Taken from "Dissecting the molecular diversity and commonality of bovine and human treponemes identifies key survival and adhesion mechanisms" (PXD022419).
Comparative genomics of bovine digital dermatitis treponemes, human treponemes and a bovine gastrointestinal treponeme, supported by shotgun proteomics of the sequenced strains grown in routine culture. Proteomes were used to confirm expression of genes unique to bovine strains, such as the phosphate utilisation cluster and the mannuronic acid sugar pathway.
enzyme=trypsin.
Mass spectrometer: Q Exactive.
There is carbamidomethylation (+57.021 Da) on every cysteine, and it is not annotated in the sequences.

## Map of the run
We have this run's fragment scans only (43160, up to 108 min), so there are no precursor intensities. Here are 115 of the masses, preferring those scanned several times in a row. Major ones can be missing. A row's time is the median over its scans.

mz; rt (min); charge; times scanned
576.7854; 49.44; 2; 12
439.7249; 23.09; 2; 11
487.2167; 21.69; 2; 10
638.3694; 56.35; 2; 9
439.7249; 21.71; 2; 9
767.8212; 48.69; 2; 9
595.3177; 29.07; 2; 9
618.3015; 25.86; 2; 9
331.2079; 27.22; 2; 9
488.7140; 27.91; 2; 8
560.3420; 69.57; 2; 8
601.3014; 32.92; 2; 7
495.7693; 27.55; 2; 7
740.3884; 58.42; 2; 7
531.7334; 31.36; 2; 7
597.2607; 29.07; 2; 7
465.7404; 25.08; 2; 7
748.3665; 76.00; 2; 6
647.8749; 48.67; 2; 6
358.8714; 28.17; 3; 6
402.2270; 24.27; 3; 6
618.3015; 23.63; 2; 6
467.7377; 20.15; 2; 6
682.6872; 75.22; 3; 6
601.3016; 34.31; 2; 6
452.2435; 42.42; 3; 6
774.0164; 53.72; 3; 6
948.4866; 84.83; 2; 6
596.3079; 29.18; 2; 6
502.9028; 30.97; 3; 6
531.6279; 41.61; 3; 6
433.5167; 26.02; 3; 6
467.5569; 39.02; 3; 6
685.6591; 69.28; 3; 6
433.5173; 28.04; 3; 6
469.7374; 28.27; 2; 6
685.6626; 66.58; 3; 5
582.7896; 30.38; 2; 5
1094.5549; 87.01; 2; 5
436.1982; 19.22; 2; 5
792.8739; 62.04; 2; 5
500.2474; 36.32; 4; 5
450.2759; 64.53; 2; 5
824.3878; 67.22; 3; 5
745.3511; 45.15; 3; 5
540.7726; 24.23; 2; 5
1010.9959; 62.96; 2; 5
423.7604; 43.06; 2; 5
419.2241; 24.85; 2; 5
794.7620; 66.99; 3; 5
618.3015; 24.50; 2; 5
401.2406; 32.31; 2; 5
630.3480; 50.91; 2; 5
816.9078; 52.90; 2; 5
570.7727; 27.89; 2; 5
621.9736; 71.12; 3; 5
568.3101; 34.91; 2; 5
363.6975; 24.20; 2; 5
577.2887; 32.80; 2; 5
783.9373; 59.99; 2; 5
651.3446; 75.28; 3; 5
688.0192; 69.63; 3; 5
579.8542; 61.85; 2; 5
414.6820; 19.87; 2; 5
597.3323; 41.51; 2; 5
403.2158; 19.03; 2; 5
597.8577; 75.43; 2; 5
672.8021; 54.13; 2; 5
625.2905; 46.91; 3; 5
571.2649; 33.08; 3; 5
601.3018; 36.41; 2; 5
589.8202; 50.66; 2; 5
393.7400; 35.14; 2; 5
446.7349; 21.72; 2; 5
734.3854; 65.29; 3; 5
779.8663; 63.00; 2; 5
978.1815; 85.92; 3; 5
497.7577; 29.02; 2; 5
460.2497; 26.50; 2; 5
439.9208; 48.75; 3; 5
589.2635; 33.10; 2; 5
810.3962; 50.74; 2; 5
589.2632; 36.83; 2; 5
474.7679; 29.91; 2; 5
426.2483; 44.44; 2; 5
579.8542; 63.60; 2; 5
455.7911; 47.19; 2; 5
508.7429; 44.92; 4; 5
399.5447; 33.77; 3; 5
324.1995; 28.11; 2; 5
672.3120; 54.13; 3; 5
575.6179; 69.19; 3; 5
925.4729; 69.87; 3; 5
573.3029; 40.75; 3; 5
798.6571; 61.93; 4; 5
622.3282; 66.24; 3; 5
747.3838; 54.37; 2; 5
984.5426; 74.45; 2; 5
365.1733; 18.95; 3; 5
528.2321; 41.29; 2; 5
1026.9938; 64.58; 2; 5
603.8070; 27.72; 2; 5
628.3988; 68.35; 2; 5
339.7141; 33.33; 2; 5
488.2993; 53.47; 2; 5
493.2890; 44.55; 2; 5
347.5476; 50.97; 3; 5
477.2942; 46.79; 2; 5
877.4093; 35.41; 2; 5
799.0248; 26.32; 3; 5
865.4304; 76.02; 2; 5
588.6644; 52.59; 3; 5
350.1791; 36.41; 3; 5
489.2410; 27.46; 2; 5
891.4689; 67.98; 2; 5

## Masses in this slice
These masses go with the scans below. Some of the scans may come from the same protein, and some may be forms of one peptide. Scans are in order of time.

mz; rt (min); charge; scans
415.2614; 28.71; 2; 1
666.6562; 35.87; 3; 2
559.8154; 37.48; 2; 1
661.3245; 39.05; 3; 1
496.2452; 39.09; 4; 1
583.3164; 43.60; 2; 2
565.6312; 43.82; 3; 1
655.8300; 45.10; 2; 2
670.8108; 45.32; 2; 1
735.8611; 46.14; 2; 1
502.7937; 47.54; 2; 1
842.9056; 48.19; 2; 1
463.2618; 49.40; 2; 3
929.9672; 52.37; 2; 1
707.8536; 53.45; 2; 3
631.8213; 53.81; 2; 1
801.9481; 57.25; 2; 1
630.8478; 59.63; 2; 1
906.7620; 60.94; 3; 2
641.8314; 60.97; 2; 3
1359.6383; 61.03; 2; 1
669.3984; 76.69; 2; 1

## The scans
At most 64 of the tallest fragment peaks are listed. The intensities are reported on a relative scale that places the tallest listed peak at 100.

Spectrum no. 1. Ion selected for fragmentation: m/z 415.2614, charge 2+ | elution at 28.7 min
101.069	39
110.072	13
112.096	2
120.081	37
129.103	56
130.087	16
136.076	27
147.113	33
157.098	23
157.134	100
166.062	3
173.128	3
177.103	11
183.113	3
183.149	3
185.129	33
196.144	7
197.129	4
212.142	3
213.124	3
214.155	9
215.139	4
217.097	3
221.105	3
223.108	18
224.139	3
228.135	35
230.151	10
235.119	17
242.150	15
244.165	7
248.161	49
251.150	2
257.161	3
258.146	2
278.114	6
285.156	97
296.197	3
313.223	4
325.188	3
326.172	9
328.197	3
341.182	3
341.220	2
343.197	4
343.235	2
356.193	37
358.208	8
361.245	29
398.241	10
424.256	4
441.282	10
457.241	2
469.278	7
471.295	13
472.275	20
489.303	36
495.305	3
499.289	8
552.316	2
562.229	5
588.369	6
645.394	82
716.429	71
Assignments: [(147.113, "y1 +K"), (248.161, "y2 +T"), (361.245, "y3 +I"), (489.303, "y4 +Q"), (588.369, "y5 +V"), (645.394, "y6 +G"), (716.429, "y7 +A"), (185.129, "b2 +LA"), (242.150, "b3 +G"), (341.220, "b4 +V"), (469.278, "b5 +Q"), (129.103, "y1-H2O"), (130.087, "y1-NH3"), (230.151, "y2-H2O"), (343.235, "y3-H2O"), (471.295, "y4-H2O"), (472.275, "y4-NH3"), (224.139, "b3-H2O"), (157.134, "a2"), (214.155, "a3"), (313.223, "a4"), (441.282, "a5"), (157.098, "internal-GV"), (197.129, "internal-IT-H2O"), (215.139, "internal-IT"), (228.135, "internal-VQ"), (285.156, "internal-GVQ"), (325.188, "internal-QIT-H2O"), (343.197, "internal-QIT"), (356.193, "internal-AGVQ"), (398.241, "internal-GVQI")]
Possible sequences:
* LAGVQITK | 99%

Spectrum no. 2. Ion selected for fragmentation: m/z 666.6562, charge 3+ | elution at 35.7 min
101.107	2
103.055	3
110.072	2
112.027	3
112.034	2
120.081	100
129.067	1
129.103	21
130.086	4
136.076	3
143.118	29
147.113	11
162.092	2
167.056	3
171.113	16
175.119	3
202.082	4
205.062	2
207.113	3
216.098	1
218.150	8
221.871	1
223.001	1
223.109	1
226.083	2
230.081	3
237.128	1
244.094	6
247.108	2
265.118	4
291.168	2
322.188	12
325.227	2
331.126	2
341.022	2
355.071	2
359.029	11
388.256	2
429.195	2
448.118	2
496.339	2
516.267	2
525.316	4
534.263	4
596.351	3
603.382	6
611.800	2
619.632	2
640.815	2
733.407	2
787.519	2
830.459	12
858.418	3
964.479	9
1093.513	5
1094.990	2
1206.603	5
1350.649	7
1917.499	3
Assignments: [(147.113, "y1 +K"), (218.150, "y2 +A"), (388.256, "y4 +AV"), (525.316, "y5 +H"), (596.351, "y6 +A"), (733.407, "y7 +H"), (830.459, "y8 +P"), (611.800, "y12(2+)"), (1350.649, "y14 +AG"), (171.113, "b2 +GL"), (129.103, "y1-H2O"), (130.086, "y1-NH3"), (143.118, "a2"), (129.067, "internal-AG"), (202.082, "internal-SN"), (205.062, "internal-GM[Oxidation]"), (216.098, "internal-NE-CO"), (226.083, "internal-NE-H2O"), (244.094, "internal-NE"), (331.126, "internal-SNE"), (101.107, "imm(K)"), (110.072, "imm(H)"), (120.081, "imm(F)")]
Possible sequences:
* GLFSNEAGM[Oxidation]GSTPHAHAVAK | 99%

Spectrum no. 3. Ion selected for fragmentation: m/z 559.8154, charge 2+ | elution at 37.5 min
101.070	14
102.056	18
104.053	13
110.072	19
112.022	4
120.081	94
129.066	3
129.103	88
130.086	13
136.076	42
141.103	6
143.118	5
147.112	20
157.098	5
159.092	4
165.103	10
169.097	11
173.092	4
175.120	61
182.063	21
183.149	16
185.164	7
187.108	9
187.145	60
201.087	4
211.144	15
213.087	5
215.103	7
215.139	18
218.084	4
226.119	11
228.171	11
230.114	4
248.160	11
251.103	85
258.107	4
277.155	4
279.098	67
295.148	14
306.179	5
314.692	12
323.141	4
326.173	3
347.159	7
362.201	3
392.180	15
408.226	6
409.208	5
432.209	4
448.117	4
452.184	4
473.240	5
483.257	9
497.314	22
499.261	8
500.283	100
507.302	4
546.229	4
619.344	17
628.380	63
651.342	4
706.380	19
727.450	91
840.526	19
Assignments: -
Possible sequences: no peptide assigned

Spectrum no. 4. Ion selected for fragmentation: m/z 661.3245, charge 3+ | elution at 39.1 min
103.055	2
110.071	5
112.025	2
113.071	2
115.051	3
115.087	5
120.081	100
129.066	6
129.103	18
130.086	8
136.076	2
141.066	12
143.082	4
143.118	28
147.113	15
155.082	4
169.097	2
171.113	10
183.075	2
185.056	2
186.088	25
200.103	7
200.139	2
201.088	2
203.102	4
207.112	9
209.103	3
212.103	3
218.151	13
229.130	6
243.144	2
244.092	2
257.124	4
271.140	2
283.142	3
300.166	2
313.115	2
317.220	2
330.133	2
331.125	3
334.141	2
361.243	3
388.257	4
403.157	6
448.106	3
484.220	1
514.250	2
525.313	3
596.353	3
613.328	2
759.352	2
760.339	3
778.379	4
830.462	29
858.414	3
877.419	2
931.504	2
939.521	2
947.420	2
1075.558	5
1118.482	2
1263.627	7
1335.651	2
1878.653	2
Against scan 2, this peptide measures about 16.00 Da lighter. The peaks in common include that scan's b2, y1, y2, y4, y5, y6 and y8.
Assignments: [(147.113, "y1 +K"), (218.151, "y2 +A"), (317.220, "y3 +V"), (388.257, "y4 +A"), (525.313, "y5 +H"), (596.353, "y6 +A"), (830.462, "y8 +PH"), (931.504, "y9 +T"), (1075.558, "y11 +GS"), (1263.627, "y13 +GM"), (171.113, "b2 +GL"), (129.103, "y1-H2O"), (130.086, "y1-NH3"), (200.139, "y2-H2O"), (300.166, "b3-H2O"), (143.118, "a2"), (129.066, "internal-AG"), (183.075, "internal-EA-H2O"), (201.088, "internal-EA"), (209.103, "internal-HA"), (244.092, "internal-NE"), (313.115, "internal-SNE-H2O"), (331.125, "internal-SNE"), (514.250, "internal-PHAHA"), (110.071, "imm(H)"), (120.081, "imm(F)")]
Possible sequences:
* GLFSNEAGMGSTPHAHAVAK | 99%

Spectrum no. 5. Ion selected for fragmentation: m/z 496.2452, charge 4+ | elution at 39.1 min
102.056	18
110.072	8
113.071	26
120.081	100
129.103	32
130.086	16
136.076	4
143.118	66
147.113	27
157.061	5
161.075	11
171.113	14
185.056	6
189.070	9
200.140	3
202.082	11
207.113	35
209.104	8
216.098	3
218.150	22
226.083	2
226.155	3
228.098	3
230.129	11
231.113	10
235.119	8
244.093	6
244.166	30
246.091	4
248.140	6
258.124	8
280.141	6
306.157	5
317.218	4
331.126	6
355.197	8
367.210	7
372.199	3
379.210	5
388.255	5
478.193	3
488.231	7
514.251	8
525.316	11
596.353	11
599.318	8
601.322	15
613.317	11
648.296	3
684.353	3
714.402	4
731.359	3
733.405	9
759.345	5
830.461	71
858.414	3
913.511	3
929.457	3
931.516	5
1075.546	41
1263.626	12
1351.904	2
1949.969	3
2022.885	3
The same neutral mass as scan 4, in a different charge state and at about the same time. Shared peaks include that scan's y2, y3, y4, y5, y6, y8, y9 and y13.
Assignments: [(147.113, "y1 +K"), (218.150, "y2 +A"), (317.218, "y3 +V"), (388.255, "y4 +A"), (525.316, "y5 +H"), (596.353, "y6 +A"), (733.405, "y7 +H"), (367.210, "y7(2+)"), (830.461, "y8 +P"), (931.516, "y9 +T"), (1263.626, "y13"), (171.113, "b2 +GL"), (648.296, "b6"), (129.103, "y1-H2O"), (130.086, "y1-NH3"), (200.140, "y2-H2O"), (913.511, "y9-H2O"), (143.118, "a2"), (161.075, "internal-GM-CO"), (189.070, "internal-GM"), (202.082, "internal-SN"), (209.104, "internal-HA"), (216.098, "internal-NE-CO"), (226.083, "internal-NE-H2O"), (235.119, "internal-PH"), (244.093, "internal-NE"), (246.091, "internal-GMG"), (280.141, "internal-AHA"), (306.157, "internal-PHA"), (331.126, "internal-SNE"), (379.210, "internal-AHAV"), (478.193, "internal-FSNE"), (514.251, "internal-PHAHA"), (613.317, "internal-PHAHAV"), (102.056, "imm(E)"), (110.072, "imm(H)"), (120.081, "imm(F)")]
Possible sequences:
* GLFSNEAGMGSTPHAHAVAK | 99%

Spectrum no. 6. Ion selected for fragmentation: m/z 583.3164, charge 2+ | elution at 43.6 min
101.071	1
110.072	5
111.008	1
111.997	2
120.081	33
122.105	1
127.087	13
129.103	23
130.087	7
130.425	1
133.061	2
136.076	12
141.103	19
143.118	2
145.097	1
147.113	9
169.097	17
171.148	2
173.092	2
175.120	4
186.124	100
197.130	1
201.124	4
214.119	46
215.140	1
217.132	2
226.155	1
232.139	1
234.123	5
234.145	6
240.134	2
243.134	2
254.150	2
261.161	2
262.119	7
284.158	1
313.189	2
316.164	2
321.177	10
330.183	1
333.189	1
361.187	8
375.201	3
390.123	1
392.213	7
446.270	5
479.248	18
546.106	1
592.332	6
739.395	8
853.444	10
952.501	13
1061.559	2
Assignments: [(147.113, "y1 +K"), (234.145, "y2 +S"), (321.177, "y3 +S"), (392.213, "y4 +A"), (479.248, "y5 +S"), (592.332, "y6 +L"), (739.395, "y7 +F"), (853.444, "y8 +N"), (952.501, "y9 +V"), (214.119, "b2 +NV"), (313.189, "b3 +V"), (129.103, "y1-H2O"), (130.087, "y1-NH3"), (186.124, "a2"), (201.124, "internal-LS"), (234.123, "internal-NF-CO"), (261.161, "internal-FL"), (262.119, "internal-NF"), (361.187, "internal-VNF"), (375.201, "internal-NFL"), (120.081, "imm(F)")]
Possible sequences:
* NVVNFLSASSK | 99%

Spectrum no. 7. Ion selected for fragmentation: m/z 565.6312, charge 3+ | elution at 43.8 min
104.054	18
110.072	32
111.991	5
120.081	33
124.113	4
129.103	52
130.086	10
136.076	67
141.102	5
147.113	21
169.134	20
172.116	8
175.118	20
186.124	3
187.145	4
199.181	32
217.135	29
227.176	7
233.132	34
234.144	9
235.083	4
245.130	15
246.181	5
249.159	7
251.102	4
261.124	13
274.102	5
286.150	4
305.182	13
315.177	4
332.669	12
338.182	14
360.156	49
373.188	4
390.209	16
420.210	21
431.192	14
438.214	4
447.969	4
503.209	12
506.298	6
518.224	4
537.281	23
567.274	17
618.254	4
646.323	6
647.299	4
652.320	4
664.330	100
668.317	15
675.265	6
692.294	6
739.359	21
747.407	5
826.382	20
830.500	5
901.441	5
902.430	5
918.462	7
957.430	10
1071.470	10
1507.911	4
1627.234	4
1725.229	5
Assignments: [(147.113, "y1 +K"), (234.144, "y2 +S"), (305.182, "y3 +A"), (420.210, "y4 +D"), (567.274, "y5 +F"), (664.330, "y6 +P"), (332.669, "y6(2+)"), (227.176, "b2 +LL"), (747.407, "b6"), (918.462, "b8 +NG"), (129.103, "y1-H2O"), (130.086, "y1-NH3"), (646.323, "y6-H2O"), (647.299, "y6-NH3"), (169.134, "b3-H2O(2+)"), (901.441, "b8-NH3"), (199.181, "a2"), (217.135, "internal-PF-CO"), (245.130, "internal-PF"), (274.102, "internal-DAS"), (360.156, "internal-PFD"), (431.192, "internal-PFDA"), (518.224, "internal-PFDAS"), (120.081, "imm(F)"), (136.076, "imm(Y)")]
Possible sequences:
* LLKDYNNGLPFDASK | 99%
Likely interfering peptide: M[Oxidation]IINHNMSAM[Oxidation]FAQR, 3+, precursor 565.93. Ions: y1 175.118, b2 261.124, y5 668.317, b6 739.359, y7 826.382, b8 957.430, y9 1071.470

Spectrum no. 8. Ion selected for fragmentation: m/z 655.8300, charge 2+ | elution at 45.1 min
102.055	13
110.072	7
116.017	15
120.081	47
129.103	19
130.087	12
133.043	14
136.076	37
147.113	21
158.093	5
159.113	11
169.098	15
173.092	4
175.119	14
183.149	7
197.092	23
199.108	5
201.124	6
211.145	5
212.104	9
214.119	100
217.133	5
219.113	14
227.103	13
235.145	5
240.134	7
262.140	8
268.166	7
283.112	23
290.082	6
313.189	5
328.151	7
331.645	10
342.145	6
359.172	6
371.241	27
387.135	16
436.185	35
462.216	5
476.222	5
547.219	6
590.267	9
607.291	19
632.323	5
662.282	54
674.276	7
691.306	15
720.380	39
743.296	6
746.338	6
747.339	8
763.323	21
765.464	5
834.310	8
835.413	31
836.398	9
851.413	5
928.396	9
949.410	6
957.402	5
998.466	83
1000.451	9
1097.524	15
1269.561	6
Assignments: [(175.119, "y1 +R"), (607.291, "y5"), (720.380, "y6 +I"), (835.413, "y7 +D"), (998.466, "y8 +Y"), (1097.524, "y9 +V"), (214.119, "b2 +VN"), (313.189, "b3 +V"), (158.093, "y1-NH3"), (476.222, "y4-NH3"), (590.267, "y5-NH3"), (197.092, "b2-NH3"), (120.081, "imm(F)"), (136.076, "imm(Y)")]
Possible sequences:
* VNVYDINNGFR | 99%
Likely interfering peptide: NPFEEGCIASVTPECEK, 3+, precursor 656.29. Ions: y1 147.113, b2 212.104, b3 359.172, y3 436.185, y5 662.282, b6 674.276, b7 834.310

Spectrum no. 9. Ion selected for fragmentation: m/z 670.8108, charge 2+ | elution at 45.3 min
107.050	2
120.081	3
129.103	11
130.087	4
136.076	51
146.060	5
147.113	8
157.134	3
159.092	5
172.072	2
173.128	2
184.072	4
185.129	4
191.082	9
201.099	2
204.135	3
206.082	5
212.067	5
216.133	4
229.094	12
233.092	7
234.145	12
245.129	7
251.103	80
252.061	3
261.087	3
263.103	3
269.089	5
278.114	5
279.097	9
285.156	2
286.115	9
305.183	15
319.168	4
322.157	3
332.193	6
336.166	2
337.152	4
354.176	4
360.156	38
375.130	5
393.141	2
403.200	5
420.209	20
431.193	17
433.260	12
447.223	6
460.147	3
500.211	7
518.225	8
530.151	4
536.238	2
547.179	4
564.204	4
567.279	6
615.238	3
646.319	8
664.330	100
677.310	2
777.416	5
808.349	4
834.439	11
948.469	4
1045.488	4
Compared with scan 7, the neutral mass is about 354.26 Da lighter. Shared peaks include scan 7's y1, y2, y3, y4, y5 and y6. Shifted by that mass: scan 7's b6 to 393.141 (b3 here), b8 to 564.204 (b5 here).
Assignments: [(147.113, "y1 +K"), (234.145, "y2 +S"), (305.183, "y3 +A"), (420.209, "y4 +D"), (567.279, "y5 +F"), (664.330, "y6 +P"), (777.416, "y7 +L"), (834.439, "y8 +G"), (948.469, "y9 +N"), (279.097, "b2 +DY"), (393.141, "b3 +N"), (564.204, "b5 +NG"), (129.103, "y1-H2O"), (130.087, "y1-NH3"), (216.133, "y2-H2O"), (646.319, "y6-H2O"), (1045.488, "y10-NH3"), (261.087, "b2-H2O"), (375.130, "b3-H2O"), (547.179, "b5-NH3"), (251.103, "a2"), (172.072, "internal-NG"), (201.099, "internal-NN-CO"), (229.094, "internal-NN"), (245.129, "internal-PF"), (263.103, "internal-FD"), (278.114, "internal-YN"), (285.156, "internal-NGL"), (286.115, "internal-NNG"), (360.156, "internal-PFD"), (431.193, "internal-PFDA"), (518.225, "internal-PFDAS"), (120.081, "imm(F)"), (136.076, "imm(Y)")]
Possible sequences:
* DYNNGLPFDASK | 99%

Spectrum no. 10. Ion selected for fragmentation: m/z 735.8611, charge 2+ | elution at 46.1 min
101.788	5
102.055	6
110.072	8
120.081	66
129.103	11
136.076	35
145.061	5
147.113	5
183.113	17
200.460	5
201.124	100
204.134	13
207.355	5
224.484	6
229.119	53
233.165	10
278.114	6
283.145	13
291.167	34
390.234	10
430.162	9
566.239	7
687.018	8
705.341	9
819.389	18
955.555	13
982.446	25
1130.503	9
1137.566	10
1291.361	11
Assignments: [(147.113, "y1 +K"), (204.134, "y2 +G"), (291.167, "y3 +S"), (390.234, "y4 +V"), (705.341, "y7 +AED"), (819.389, "y8 +N"), (982.446, "y9 +Y"), (229.119, "b2 +EV"), (129.103, "y1-H2O"), (102.055, "a1"), (201.124, "a2"), (145.061, "internal-SG"), (278.114, "internal-YN"), (120.081, "imm(F)"), (136.076, "imm(Y)")]
Possible sequences:
* EVLFYNAEDVSGK | 99%

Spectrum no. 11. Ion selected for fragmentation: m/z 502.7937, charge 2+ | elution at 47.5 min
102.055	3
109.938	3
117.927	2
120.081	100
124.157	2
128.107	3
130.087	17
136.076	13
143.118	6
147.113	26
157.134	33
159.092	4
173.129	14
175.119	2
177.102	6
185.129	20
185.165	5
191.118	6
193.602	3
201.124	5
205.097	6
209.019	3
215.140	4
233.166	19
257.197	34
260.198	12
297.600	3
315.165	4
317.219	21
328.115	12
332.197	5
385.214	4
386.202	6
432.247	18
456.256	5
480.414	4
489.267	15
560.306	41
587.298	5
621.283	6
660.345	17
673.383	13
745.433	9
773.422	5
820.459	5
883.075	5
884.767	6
Assignments: [(147.113, "y1 +K"), (260.198, "y2 +L"), (317.219, "y3 +G"), (432.247, "y4 +N[Deamidated]"), (489.267, "y5 +G"), (560.306, "y6 +A"), (673.383, "y7 +I"), (820.459, "y8 +F"), (185.129, "b2 +IA"), (332.197, "b3 +F"), (130.087, "y1-NH3"), (157.134, "a2"), (120.081, "imm(F)")]
Possible sequences:
* IAFIAGN[Deamidated]GLK | 99%

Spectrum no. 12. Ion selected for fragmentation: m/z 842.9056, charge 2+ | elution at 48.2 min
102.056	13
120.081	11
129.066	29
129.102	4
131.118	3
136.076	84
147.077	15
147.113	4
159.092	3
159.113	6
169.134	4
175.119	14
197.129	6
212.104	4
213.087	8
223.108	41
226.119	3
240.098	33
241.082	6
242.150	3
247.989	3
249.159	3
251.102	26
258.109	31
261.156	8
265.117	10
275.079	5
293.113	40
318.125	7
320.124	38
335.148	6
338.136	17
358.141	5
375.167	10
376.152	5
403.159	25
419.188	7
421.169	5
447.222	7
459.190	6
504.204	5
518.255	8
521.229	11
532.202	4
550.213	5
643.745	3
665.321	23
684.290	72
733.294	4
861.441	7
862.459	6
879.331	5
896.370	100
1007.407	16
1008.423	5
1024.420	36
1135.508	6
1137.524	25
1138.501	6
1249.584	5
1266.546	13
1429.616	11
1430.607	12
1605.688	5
Assignments: [(147.113, "y1 +K"), (261.156, "y2 +N"), (447.222, "y4 +GE"), (518.255, "y5 +A"), (665.321, "y6 +F"), (861.441, "y8 +PV"), (1135.508, "y10 +CN"), (251.102, "b2 +SY"), (338.136, "b3 +S"), (129.102, "y1-H2O"), (320.124, "b3-H2O"), (419.188, "b4-H2O"), (223.108, "a2"), (102.056, "imm(E)"), (120.081, "imm(F)"), (136.076, "imm(Y)")]
Possible sequences:
* SYSVICNPVFAGENK | 99%
Likely interfering peptide: EQYEIQPDYWCR, 2+, precursor 843.87. Ions: y1 175.119, b2 258.109, y2 335.148, b3 421.169, y3 521.229, b4 550.213, y4 684.290, y6 896.370, y10 1429.616

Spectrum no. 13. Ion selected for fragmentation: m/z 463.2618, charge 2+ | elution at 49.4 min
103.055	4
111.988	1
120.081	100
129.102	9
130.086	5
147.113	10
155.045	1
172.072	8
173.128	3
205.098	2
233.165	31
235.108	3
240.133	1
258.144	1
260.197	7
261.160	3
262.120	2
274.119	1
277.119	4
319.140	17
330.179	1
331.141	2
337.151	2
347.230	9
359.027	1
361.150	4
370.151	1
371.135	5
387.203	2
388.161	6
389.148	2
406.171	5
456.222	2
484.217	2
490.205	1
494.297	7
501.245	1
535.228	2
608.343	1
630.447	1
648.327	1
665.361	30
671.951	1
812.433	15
Assignments: [(147.113, "y1 +K"), (260.197, "y2 +L"), (347.230, "y3 +S"), (494.297, "y4 +F"), (608.343, "y5 +N"), (665.361, "y6 +G"), (812.433, "y7 +F"), (261.160, "b2 +LF"), (129.102, "y1-H2O"), (130.086, "y1-NH3"), (648.327, "y6-NH3"), (233.165, "a2"), (172.072, "internal-GN"), (205.098, "internal-FG"), (235.108, "internal-FS"), (262.120, "internal-NF"), (319.140, "internal-FGN"), (406.171, "internal-GNFS"), (120.081, "imm(F)")]
Possible sequences:
* LFGNFSLK | 99%

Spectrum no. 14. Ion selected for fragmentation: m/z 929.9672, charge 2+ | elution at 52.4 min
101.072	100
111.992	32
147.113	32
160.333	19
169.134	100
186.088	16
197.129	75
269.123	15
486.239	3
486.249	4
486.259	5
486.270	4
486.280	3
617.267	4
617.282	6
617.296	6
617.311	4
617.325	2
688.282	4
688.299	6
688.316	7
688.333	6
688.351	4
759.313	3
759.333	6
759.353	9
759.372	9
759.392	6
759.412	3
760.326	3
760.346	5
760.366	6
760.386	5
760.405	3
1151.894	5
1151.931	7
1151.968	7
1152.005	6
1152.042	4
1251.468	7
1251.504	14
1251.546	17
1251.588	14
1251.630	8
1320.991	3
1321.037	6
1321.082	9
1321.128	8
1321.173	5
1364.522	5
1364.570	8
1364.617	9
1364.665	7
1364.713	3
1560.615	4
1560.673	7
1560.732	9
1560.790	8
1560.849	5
Assignments: [(147.113, "y1 +K"), (617.296, "y5"), (688.333, "y6 +A"), (759.372, "y7 +A"), (1251.546, "y11"), (1364.617, "y12 +I"), (1560.732, "y14 +PV"), (617.282, "y11-H2O(2+)"), (101.072, "imm(Q)")]
Possible sequences:
* LGQPVISEEFAAGYSYK | 90%

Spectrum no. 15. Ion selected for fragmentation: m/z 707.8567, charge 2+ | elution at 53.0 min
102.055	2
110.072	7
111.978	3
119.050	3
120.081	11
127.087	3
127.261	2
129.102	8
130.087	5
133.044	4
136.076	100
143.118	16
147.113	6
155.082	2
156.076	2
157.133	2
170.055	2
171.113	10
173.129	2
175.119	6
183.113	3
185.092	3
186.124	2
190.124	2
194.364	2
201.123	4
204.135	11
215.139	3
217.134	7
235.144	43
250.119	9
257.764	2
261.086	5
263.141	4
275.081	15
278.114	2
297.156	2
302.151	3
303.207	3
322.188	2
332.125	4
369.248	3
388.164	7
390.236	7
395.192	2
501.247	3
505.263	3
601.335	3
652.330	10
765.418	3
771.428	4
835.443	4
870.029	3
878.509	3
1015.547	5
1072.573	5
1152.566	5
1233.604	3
Assignments: [(147.113, "y1 +K"), (204.135, "y2 +G"), (303.207, "y3 +V"), (390.236, "y4 +S"), (505.263, "y5 +D"), (652.330, "y6 +F"), (765.418, "y7 +I"), (878.509, "y8 +L"), (1152.566, "y11 +GGC"), (263.141, "b2 +YV"), (129.102, "y1-H2O"), (130.087, "y1-NH3"), (186.124, "y2-H2O"), (302.151, "b3-H2O"), (235.144, "a2"), (275.081, "internal-GGC"), (388.164, "internal-GGCL"), (120.081, "imm(F)"), (133.044, "imm(C(cam))"), (136.076, "imm(Y)")]
Possible sequences:
* YVGGCLIFDSVGK | 99%

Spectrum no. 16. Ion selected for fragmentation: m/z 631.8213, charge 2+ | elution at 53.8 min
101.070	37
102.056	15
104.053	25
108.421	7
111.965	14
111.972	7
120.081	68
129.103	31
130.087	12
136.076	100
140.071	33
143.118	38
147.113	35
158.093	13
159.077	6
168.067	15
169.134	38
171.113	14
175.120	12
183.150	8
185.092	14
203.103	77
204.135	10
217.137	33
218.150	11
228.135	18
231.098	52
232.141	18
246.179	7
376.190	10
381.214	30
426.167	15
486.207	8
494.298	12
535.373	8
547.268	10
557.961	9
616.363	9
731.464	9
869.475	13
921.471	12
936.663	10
Assignments: [(147.113, "y1 +K"), (218.150, "y2 +A"), (381.214, "y3 +Y"), (494.298, "y4 +I"), (869.475, "y7 +FDI"), (231.098, "b2 +TE"), (129.103, "y1-H2O"), (130.087, "y1-NH3"), (203.103, "a2"), (426.167, "internal-YFD"), (102.056, "imm(E)"), (120.081, "imm(F)"), (136.076, "imm(Y)")]
Possible sequences:
* TEYFDIIYAK | 99%

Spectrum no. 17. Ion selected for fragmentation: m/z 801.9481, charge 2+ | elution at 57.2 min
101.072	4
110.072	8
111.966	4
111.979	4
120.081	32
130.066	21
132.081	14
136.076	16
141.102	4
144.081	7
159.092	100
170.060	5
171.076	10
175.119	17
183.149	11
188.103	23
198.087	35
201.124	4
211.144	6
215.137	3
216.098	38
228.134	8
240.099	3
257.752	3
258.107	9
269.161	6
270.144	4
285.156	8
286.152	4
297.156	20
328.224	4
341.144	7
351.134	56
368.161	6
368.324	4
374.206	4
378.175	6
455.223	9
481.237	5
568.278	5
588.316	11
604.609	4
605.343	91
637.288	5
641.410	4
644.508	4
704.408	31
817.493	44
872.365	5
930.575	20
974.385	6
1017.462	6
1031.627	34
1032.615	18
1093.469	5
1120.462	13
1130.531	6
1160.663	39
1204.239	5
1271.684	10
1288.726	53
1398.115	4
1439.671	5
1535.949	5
Assignments: [(175.119, "y1 +R"), (605.343, "y5"), (704.408, "y6 +V"), (817.493, "y7 +L"), (930.575, "y8 +L"), (1031.627, "y9 +T"), (1160.663, "y10 +E"), (1288.726, "y11 +Q"), (216.098, "b2 +NT"), (378.175, "y3-NH3"), (588.316, "y5-NH3"), (198.087, "b2-H2O"), (297.156, "b3-H2O"), (188.103, "a2"), (183.149, "internal-PL-CO"), (201.124, "internal-TV"), (211.144, "internal-PL"), (228.134, "internal-VQ"), (240.099, "internal-QE-H2O"), (258.107, "internal-QE"), (328.224, "internal-TLL"), (374.206, "internal-PLY"), (101.072, "imm(Q)"), (136.076, "imm(Y)")]
Possible sequences:
* NTVQETLLVPLYGR | 99%

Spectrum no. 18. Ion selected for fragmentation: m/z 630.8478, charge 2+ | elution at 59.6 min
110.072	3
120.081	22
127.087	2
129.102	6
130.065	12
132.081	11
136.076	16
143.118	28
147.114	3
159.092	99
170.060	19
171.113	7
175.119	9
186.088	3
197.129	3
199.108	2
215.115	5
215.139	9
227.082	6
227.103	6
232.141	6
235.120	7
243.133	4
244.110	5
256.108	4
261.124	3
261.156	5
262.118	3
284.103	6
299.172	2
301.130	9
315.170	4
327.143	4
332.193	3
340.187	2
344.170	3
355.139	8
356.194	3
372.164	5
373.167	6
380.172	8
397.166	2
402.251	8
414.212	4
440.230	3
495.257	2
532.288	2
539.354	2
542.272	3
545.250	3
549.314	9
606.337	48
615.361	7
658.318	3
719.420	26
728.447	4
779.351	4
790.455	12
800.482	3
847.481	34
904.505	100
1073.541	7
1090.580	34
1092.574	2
Assignments: [(175.119, "y1 +R"), (232.141, "y2 +G"), (402.251, "y4 +GI"), (549.314, "y5 +F"), (606.337, "y6 +G"), (719.420, "y7 +L"), (790.455, "y8 +A"), (847.481, "y9 +G"), (904.505, "y10 +G"), (1090.580, "y11 +W"), (171.113, "b2 +AV"), (414.212, "b4 +WG"), (542.272, "b6 +GA"), (215.115, "y2-NH3"), (532.288, "y5-NH3"), (1073.541, "y11-NH3"), (143.118, "a2"), (186.088, "internal-GGA"), (244.110, "internal-WG"), (262.118, "internal-GFG"), (299.172, "internal-GGAL"), (301.130, "internal-WGG"), (372.164, "internal-WGGA"), (120.081, "imm(F)"), (159.092, "imm(W)")]
Possible sequences:
* AVWGGALGFGIGR | 99%
Likely interfering peptide: HPYFYAPELLYYANK, 3+, precursor 630.32. Ions: y1 147.114, b2 235.120, y2 261.156, y3 332.193, y4 495.257, b4 545.250, y5 658.318, b6 779.351

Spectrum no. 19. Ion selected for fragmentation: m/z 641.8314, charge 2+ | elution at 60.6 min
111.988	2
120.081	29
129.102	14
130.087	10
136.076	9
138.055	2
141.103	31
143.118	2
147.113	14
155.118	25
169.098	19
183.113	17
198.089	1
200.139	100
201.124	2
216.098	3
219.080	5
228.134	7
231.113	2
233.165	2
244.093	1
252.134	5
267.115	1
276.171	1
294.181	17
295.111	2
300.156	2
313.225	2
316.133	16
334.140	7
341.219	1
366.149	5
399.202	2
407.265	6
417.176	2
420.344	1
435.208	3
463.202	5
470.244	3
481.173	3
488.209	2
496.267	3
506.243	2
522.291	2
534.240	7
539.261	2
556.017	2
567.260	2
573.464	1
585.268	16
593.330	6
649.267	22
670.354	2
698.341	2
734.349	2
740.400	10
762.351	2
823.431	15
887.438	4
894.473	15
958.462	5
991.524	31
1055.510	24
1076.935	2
Assignments: [(147.113, "y1 +K"), (294.181, "y2 +F"), (407.265, "y3 +I"), (522.291, "y4 +D"), (593.330, "y5 +A"), (740.400, "y6 +F"), (887.438, "y7 +M[Oxidation]"), (958.462, "y8 +A"), (1055.510, "y9 +P"), (228.134, "b2 +NI"), (129.102, "y1-H2O"), (130.087, "y1-NH3"), (276.171, "y2-H2O"), (823.431, "y7-CH4SO"), (894.473, "y8-CH4SO"), (991.524, "y9-CH4SO"), (200.139, "a2"), (141.103, "internal-PA-CO"), (169.098, "internal-PA"), (219.080, "internal-AM[Oxidation]"), (267.115, "internal-M[Oxidation]F-CO"), (295.111, "internal-M[Oxidation]F"), (300.156, "internal-ADI"), (316.133, "internal-PAM[Oxidation]"), (334.140, "internal-FAD"), (366.149, "internal-AM[Oxidation]F"), (463.202, "internal-PAM[Oxidation]F"), (481.173, "internal-M[Oxidation]FAD"), (534.240, "internal-PAM[Oxidation]FA"), (649.267, "internal-PAM[Oxidation]FAD"), (120.081, "imm(F)")]
Possible sequences:
* NIPAM[Oxidation]FADIFK | 99%

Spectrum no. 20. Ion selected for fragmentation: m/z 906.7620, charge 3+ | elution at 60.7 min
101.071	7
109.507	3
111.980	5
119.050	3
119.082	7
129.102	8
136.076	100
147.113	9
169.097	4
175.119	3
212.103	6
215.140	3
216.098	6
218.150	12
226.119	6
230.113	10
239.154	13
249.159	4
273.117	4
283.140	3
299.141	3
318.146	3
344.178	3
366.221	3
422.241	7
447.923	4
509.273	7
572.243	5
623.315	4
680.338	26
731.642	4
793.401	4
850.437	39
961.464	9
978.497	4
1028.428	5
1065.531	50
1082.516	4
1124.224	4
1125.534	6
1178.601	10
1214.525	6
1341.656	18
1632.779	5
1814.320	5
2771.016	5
Assignments: [(147.113, "y1 +K"), (218.150, "y2 +A"), (422.241, "y4 +GF"), (509.273, "y5 +S"), (623.315, "y6 +N"), (680.338, "y7 +G"), (850.437, "y9 +GL"), (978.497, "y10 +Q"), (1065.531, "y11 +S"), (1178.601, "y12 +I"), (230.113, "b2 +TQ"), (1214.525, "b13"), (129.102, "y1-H2O"), (961.464, "y10-NH3"), (212.103, "b2-H2O"), (1028.428, "b11-H2O"), (169.097, "internal-PA"), (216.098, "internal-SQ"), (226.119, "internal-GPA"), (273.117, "internal-SGQ"), (283.140, "internal-GGPA"), (101.071, "imm(Q)"), (136.076, "imm(Y)")]
Possible sequences:
* TQDDSGQTVGGPAYYISQGLGNSGFAK | 99%

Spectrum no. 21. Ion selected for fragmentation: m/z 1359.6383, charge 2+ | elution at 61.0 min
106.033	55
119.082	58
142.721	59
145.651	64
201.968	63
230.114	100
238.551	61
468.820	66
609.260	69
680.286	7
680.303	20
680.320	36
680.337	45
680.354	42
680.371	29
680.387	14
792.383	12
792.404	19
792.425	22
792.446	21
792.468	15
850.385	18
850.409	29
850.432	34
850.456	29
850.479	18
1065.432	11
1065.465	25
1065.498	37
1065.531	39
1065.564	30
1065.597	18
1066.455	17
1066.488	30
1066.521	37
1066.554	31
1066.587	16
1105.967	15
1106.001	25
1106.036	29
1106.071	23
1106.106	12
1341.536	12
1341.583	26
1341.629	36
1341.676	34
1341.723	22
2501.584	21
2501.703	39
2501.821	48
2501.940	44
The same neutral mass as scan 20, at another charge and at about the same time. The peaks in common include scan 20's b2, y7, y9 and y11.
Assignments: [(680.337, "y7"), (850.432, "y9 +GL"), (1065.531, "y11 +SQ"), (1341.676, "y13 +YI"), (230.114, "b2 +TQ")]
Possible sequences:
* TQDDSGQTVGGPAYYISQGLGNSGFAK | 60%

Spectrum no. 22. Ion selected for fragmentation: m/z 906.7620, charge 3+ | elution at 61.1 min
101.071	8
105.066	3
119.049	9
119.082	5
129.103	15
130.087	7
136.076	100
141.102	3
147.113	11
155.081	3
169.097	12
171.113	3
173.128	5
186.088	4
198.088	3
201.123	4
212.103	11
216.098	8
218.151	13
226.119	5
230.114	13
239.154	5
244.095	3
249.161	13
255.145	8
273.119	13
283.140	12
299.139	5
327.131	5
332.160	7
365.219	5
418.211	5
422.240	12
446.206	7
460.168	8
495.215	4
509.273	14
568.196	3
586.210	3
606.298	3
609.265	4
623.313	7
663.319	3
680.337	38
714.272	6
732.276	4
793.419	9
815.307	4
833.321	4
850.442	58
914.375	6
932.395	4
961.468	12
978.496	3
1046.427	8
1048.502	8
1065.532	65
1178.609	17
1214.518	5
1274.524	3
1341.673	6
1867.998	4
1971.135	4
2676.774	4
The same precursor as scan 20 and at about the same time. Shared peaks include scan 20's y4, y5, y6, y7, y9, y10, y11 and y12.
Assignments: [(147.113, "y1 +K"), (218.151, "y2 +A"), (365.219, "y3 +F"), (422.240, "y4 +G"), (509.273, "y5 +S"), (255.145, "y5(2+)"), (623.313, "y6 +N"), (680.337, "y7 +G"), (793.419, "y8 +L"), (850.442, "y9 +G"), (978.496, "y10 +Q"), (1065.532, "y11 +S"), (1178.609, "y12 +I"), (1341.673, "y13 +Y"), (230.114, "b2 +TQ"), (460.168, "b4 +DD"), (732.276, "b7 +SGQ"), (833.321, "b8 +T"), (932.395, "b9 +V"), (1046.427, "b11 +GG"), (1214.518, "b13 +PA"), (129.103, "y1-H2O"), (130.087, "y1-NH3"), (201.123, "y2-NH3"), (606.298, "y6-NH3"), (663.319, "y7-NH3"), (332.160, "y7-NH3(2+)"), (961.468, "y10-NH3"), (1048.502, "y11-NH3"), (212.103, "b2-H2O"), (327.131, "b3-H2O"), (586.210, "b6-H2O"), (714.272, "b7-H2O"), (815.307, "b8-H2O"), (914.375, "b9-H2O"), (141.102, "internal-PA-CO"), (155.081, "internal-GP"), (169.097, "internal-PA"), (171.113, "internal-GL"), (186.088, "internal-GQ"), (198.088, "internal-SQ-H2O"), (216.098, "internal-SQ"), (226.119, "internal-GPA"), (244.095, "internal-QD"), (273.119, "internal-SGQ"), (283.140, "internal-GGPA"), (101.071, "imm(Q)"), (136.076, "imm(Y)")]
Possible sequences:
* TQDDSGQTVGGPAYYISQGLGNSGFAK | 99%

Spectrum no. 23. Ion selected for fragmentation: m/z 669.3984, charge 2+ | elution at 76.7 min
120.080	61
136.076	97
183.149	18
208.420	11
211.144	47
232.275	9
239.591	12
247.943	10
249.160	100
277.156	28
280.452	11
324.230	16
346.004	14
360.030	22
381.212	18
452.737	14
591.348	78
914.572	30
Assignments: [(381.212, "y3 +SFK"), (591.348, "y5 +PL"), (914.572, "y8 +PLL"), (277.156, "b2 +YL"), (249.160, "a2"), (183.149, "internal-PL-CO"), (211.144, "internal-PL"), (324.230, "internal-PLL"), (120.080, "imm(F)"), (136.076, "imm(Y)")]
Possible sequences:
* YLFPLLPLSFK | 90%

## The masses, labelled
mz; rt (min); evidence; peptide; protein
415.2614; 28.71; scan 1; LAGVQITK; Amino acid carrier (S5ZVM0)
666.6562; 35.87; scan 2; GLFSNEAGM[Oxidation]GSTPHAHAVAK; Amino acid carrier (S5ZVM0)
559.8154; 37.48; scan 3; unknown; -
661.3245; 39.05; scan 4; GLFSNEAGMGSTPHAHAVAK; Amino acid carrier (S5ZVM0)
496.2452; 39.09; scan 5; GLFSNEAGMGSTPHAHAVAK; Amino acid carrier (S5ZVM0)
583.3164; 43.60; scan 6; NVVNFLSASSK; Uncharacterized protein (S5ZV88)
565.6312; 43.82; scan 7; LLKDYNNGLPFDASK; Amino acid carrier (S5ZVM0)
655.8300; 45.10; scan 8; VNVYDINNGFR; Uncharacterized protein (S5ZV88)
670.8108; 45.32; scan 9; DYNNGLPFDASK; Amino acid carrier (S5ZVM0)
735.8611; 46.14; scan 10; EVLFYNAEDVSGK; Uncharacterized protein (S5ZV88)
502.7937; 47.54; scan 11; IAFIAGN[Deamidated]GLK; Uncharacterized protein (S5ZV88)
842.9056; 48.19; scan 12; SYSVICNPVFAGENK; Uncharacterized protein (S5ZV88)
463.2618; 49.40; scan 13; LFGNFSLK; Amino acid carrier (S5ZVM0)
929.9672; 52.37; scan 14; LGQPVISEEFAAGYSYK; Uncharacterized protein (S5ZV88)
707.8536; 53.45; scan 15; YVGGCLIFDSVGK; Leucine carboxyl methyltransferase (A0A0B7GY22)
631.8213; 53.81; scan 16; TEYFDIIYAK; Uncharacterized protein (S5ZV88)
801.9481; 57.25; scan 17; NTVQETLLVPLYGR; Leucine carboxyl methyltransferase (A0A0B7GY22)
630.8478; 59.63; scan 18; AVWGGALGFGIGR; Amino acid carrier (S5ZVM0)
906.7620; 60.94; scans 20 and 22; TQDDSGQTVGGPAYYISQGLGNSGFAK; Amino acid carrier (S5ZVM0)
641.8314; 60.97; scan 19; NIPAM[Oxidation]FADIFK; Amino acid carrier (S5ZVM0)
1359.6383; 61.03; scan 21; TQDDSGQTVGGPAYYISQGLGNSGFAK (uncertain); Amino acid carrier (S5ZVM0), if the peptide is right
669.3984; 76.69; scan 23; YLFPLLPLSFK; Uncharacterized protein (S5ZV88)

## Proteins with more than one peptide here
- Scans 1, 2, 4, 5, 7, 9, 13, 18, 19, 20 and 22: 8 peptides of Amino acid carrier (TPE_1876, S5ZVM0, Treponema pedis). These scans cover residues 40-47, 55-62, 131-157, 246-256, 263-275, 284-303 and 455-469 of its 472 residues. Scan 21 may belong here too.
- Scans 6, 8, 10, 11, 12, 14, 16 and 23: 8 peptides of Uncharacterized protein (TPE_1688, S5ZV88, Treponema pedis). These scans cover residues 34-43, 134-144, 293-305, 406-430, 643-653, 705-721 and 868-878 of its 926 residues.
- Scans 15 and 17: 2 peptides of Leucine carboxyl methyltransferase (TPHV1_90042, A0A0B7GY22, Treponema phagedenis). These scans cover residues 9-22 and 183-195 of its 277 residues.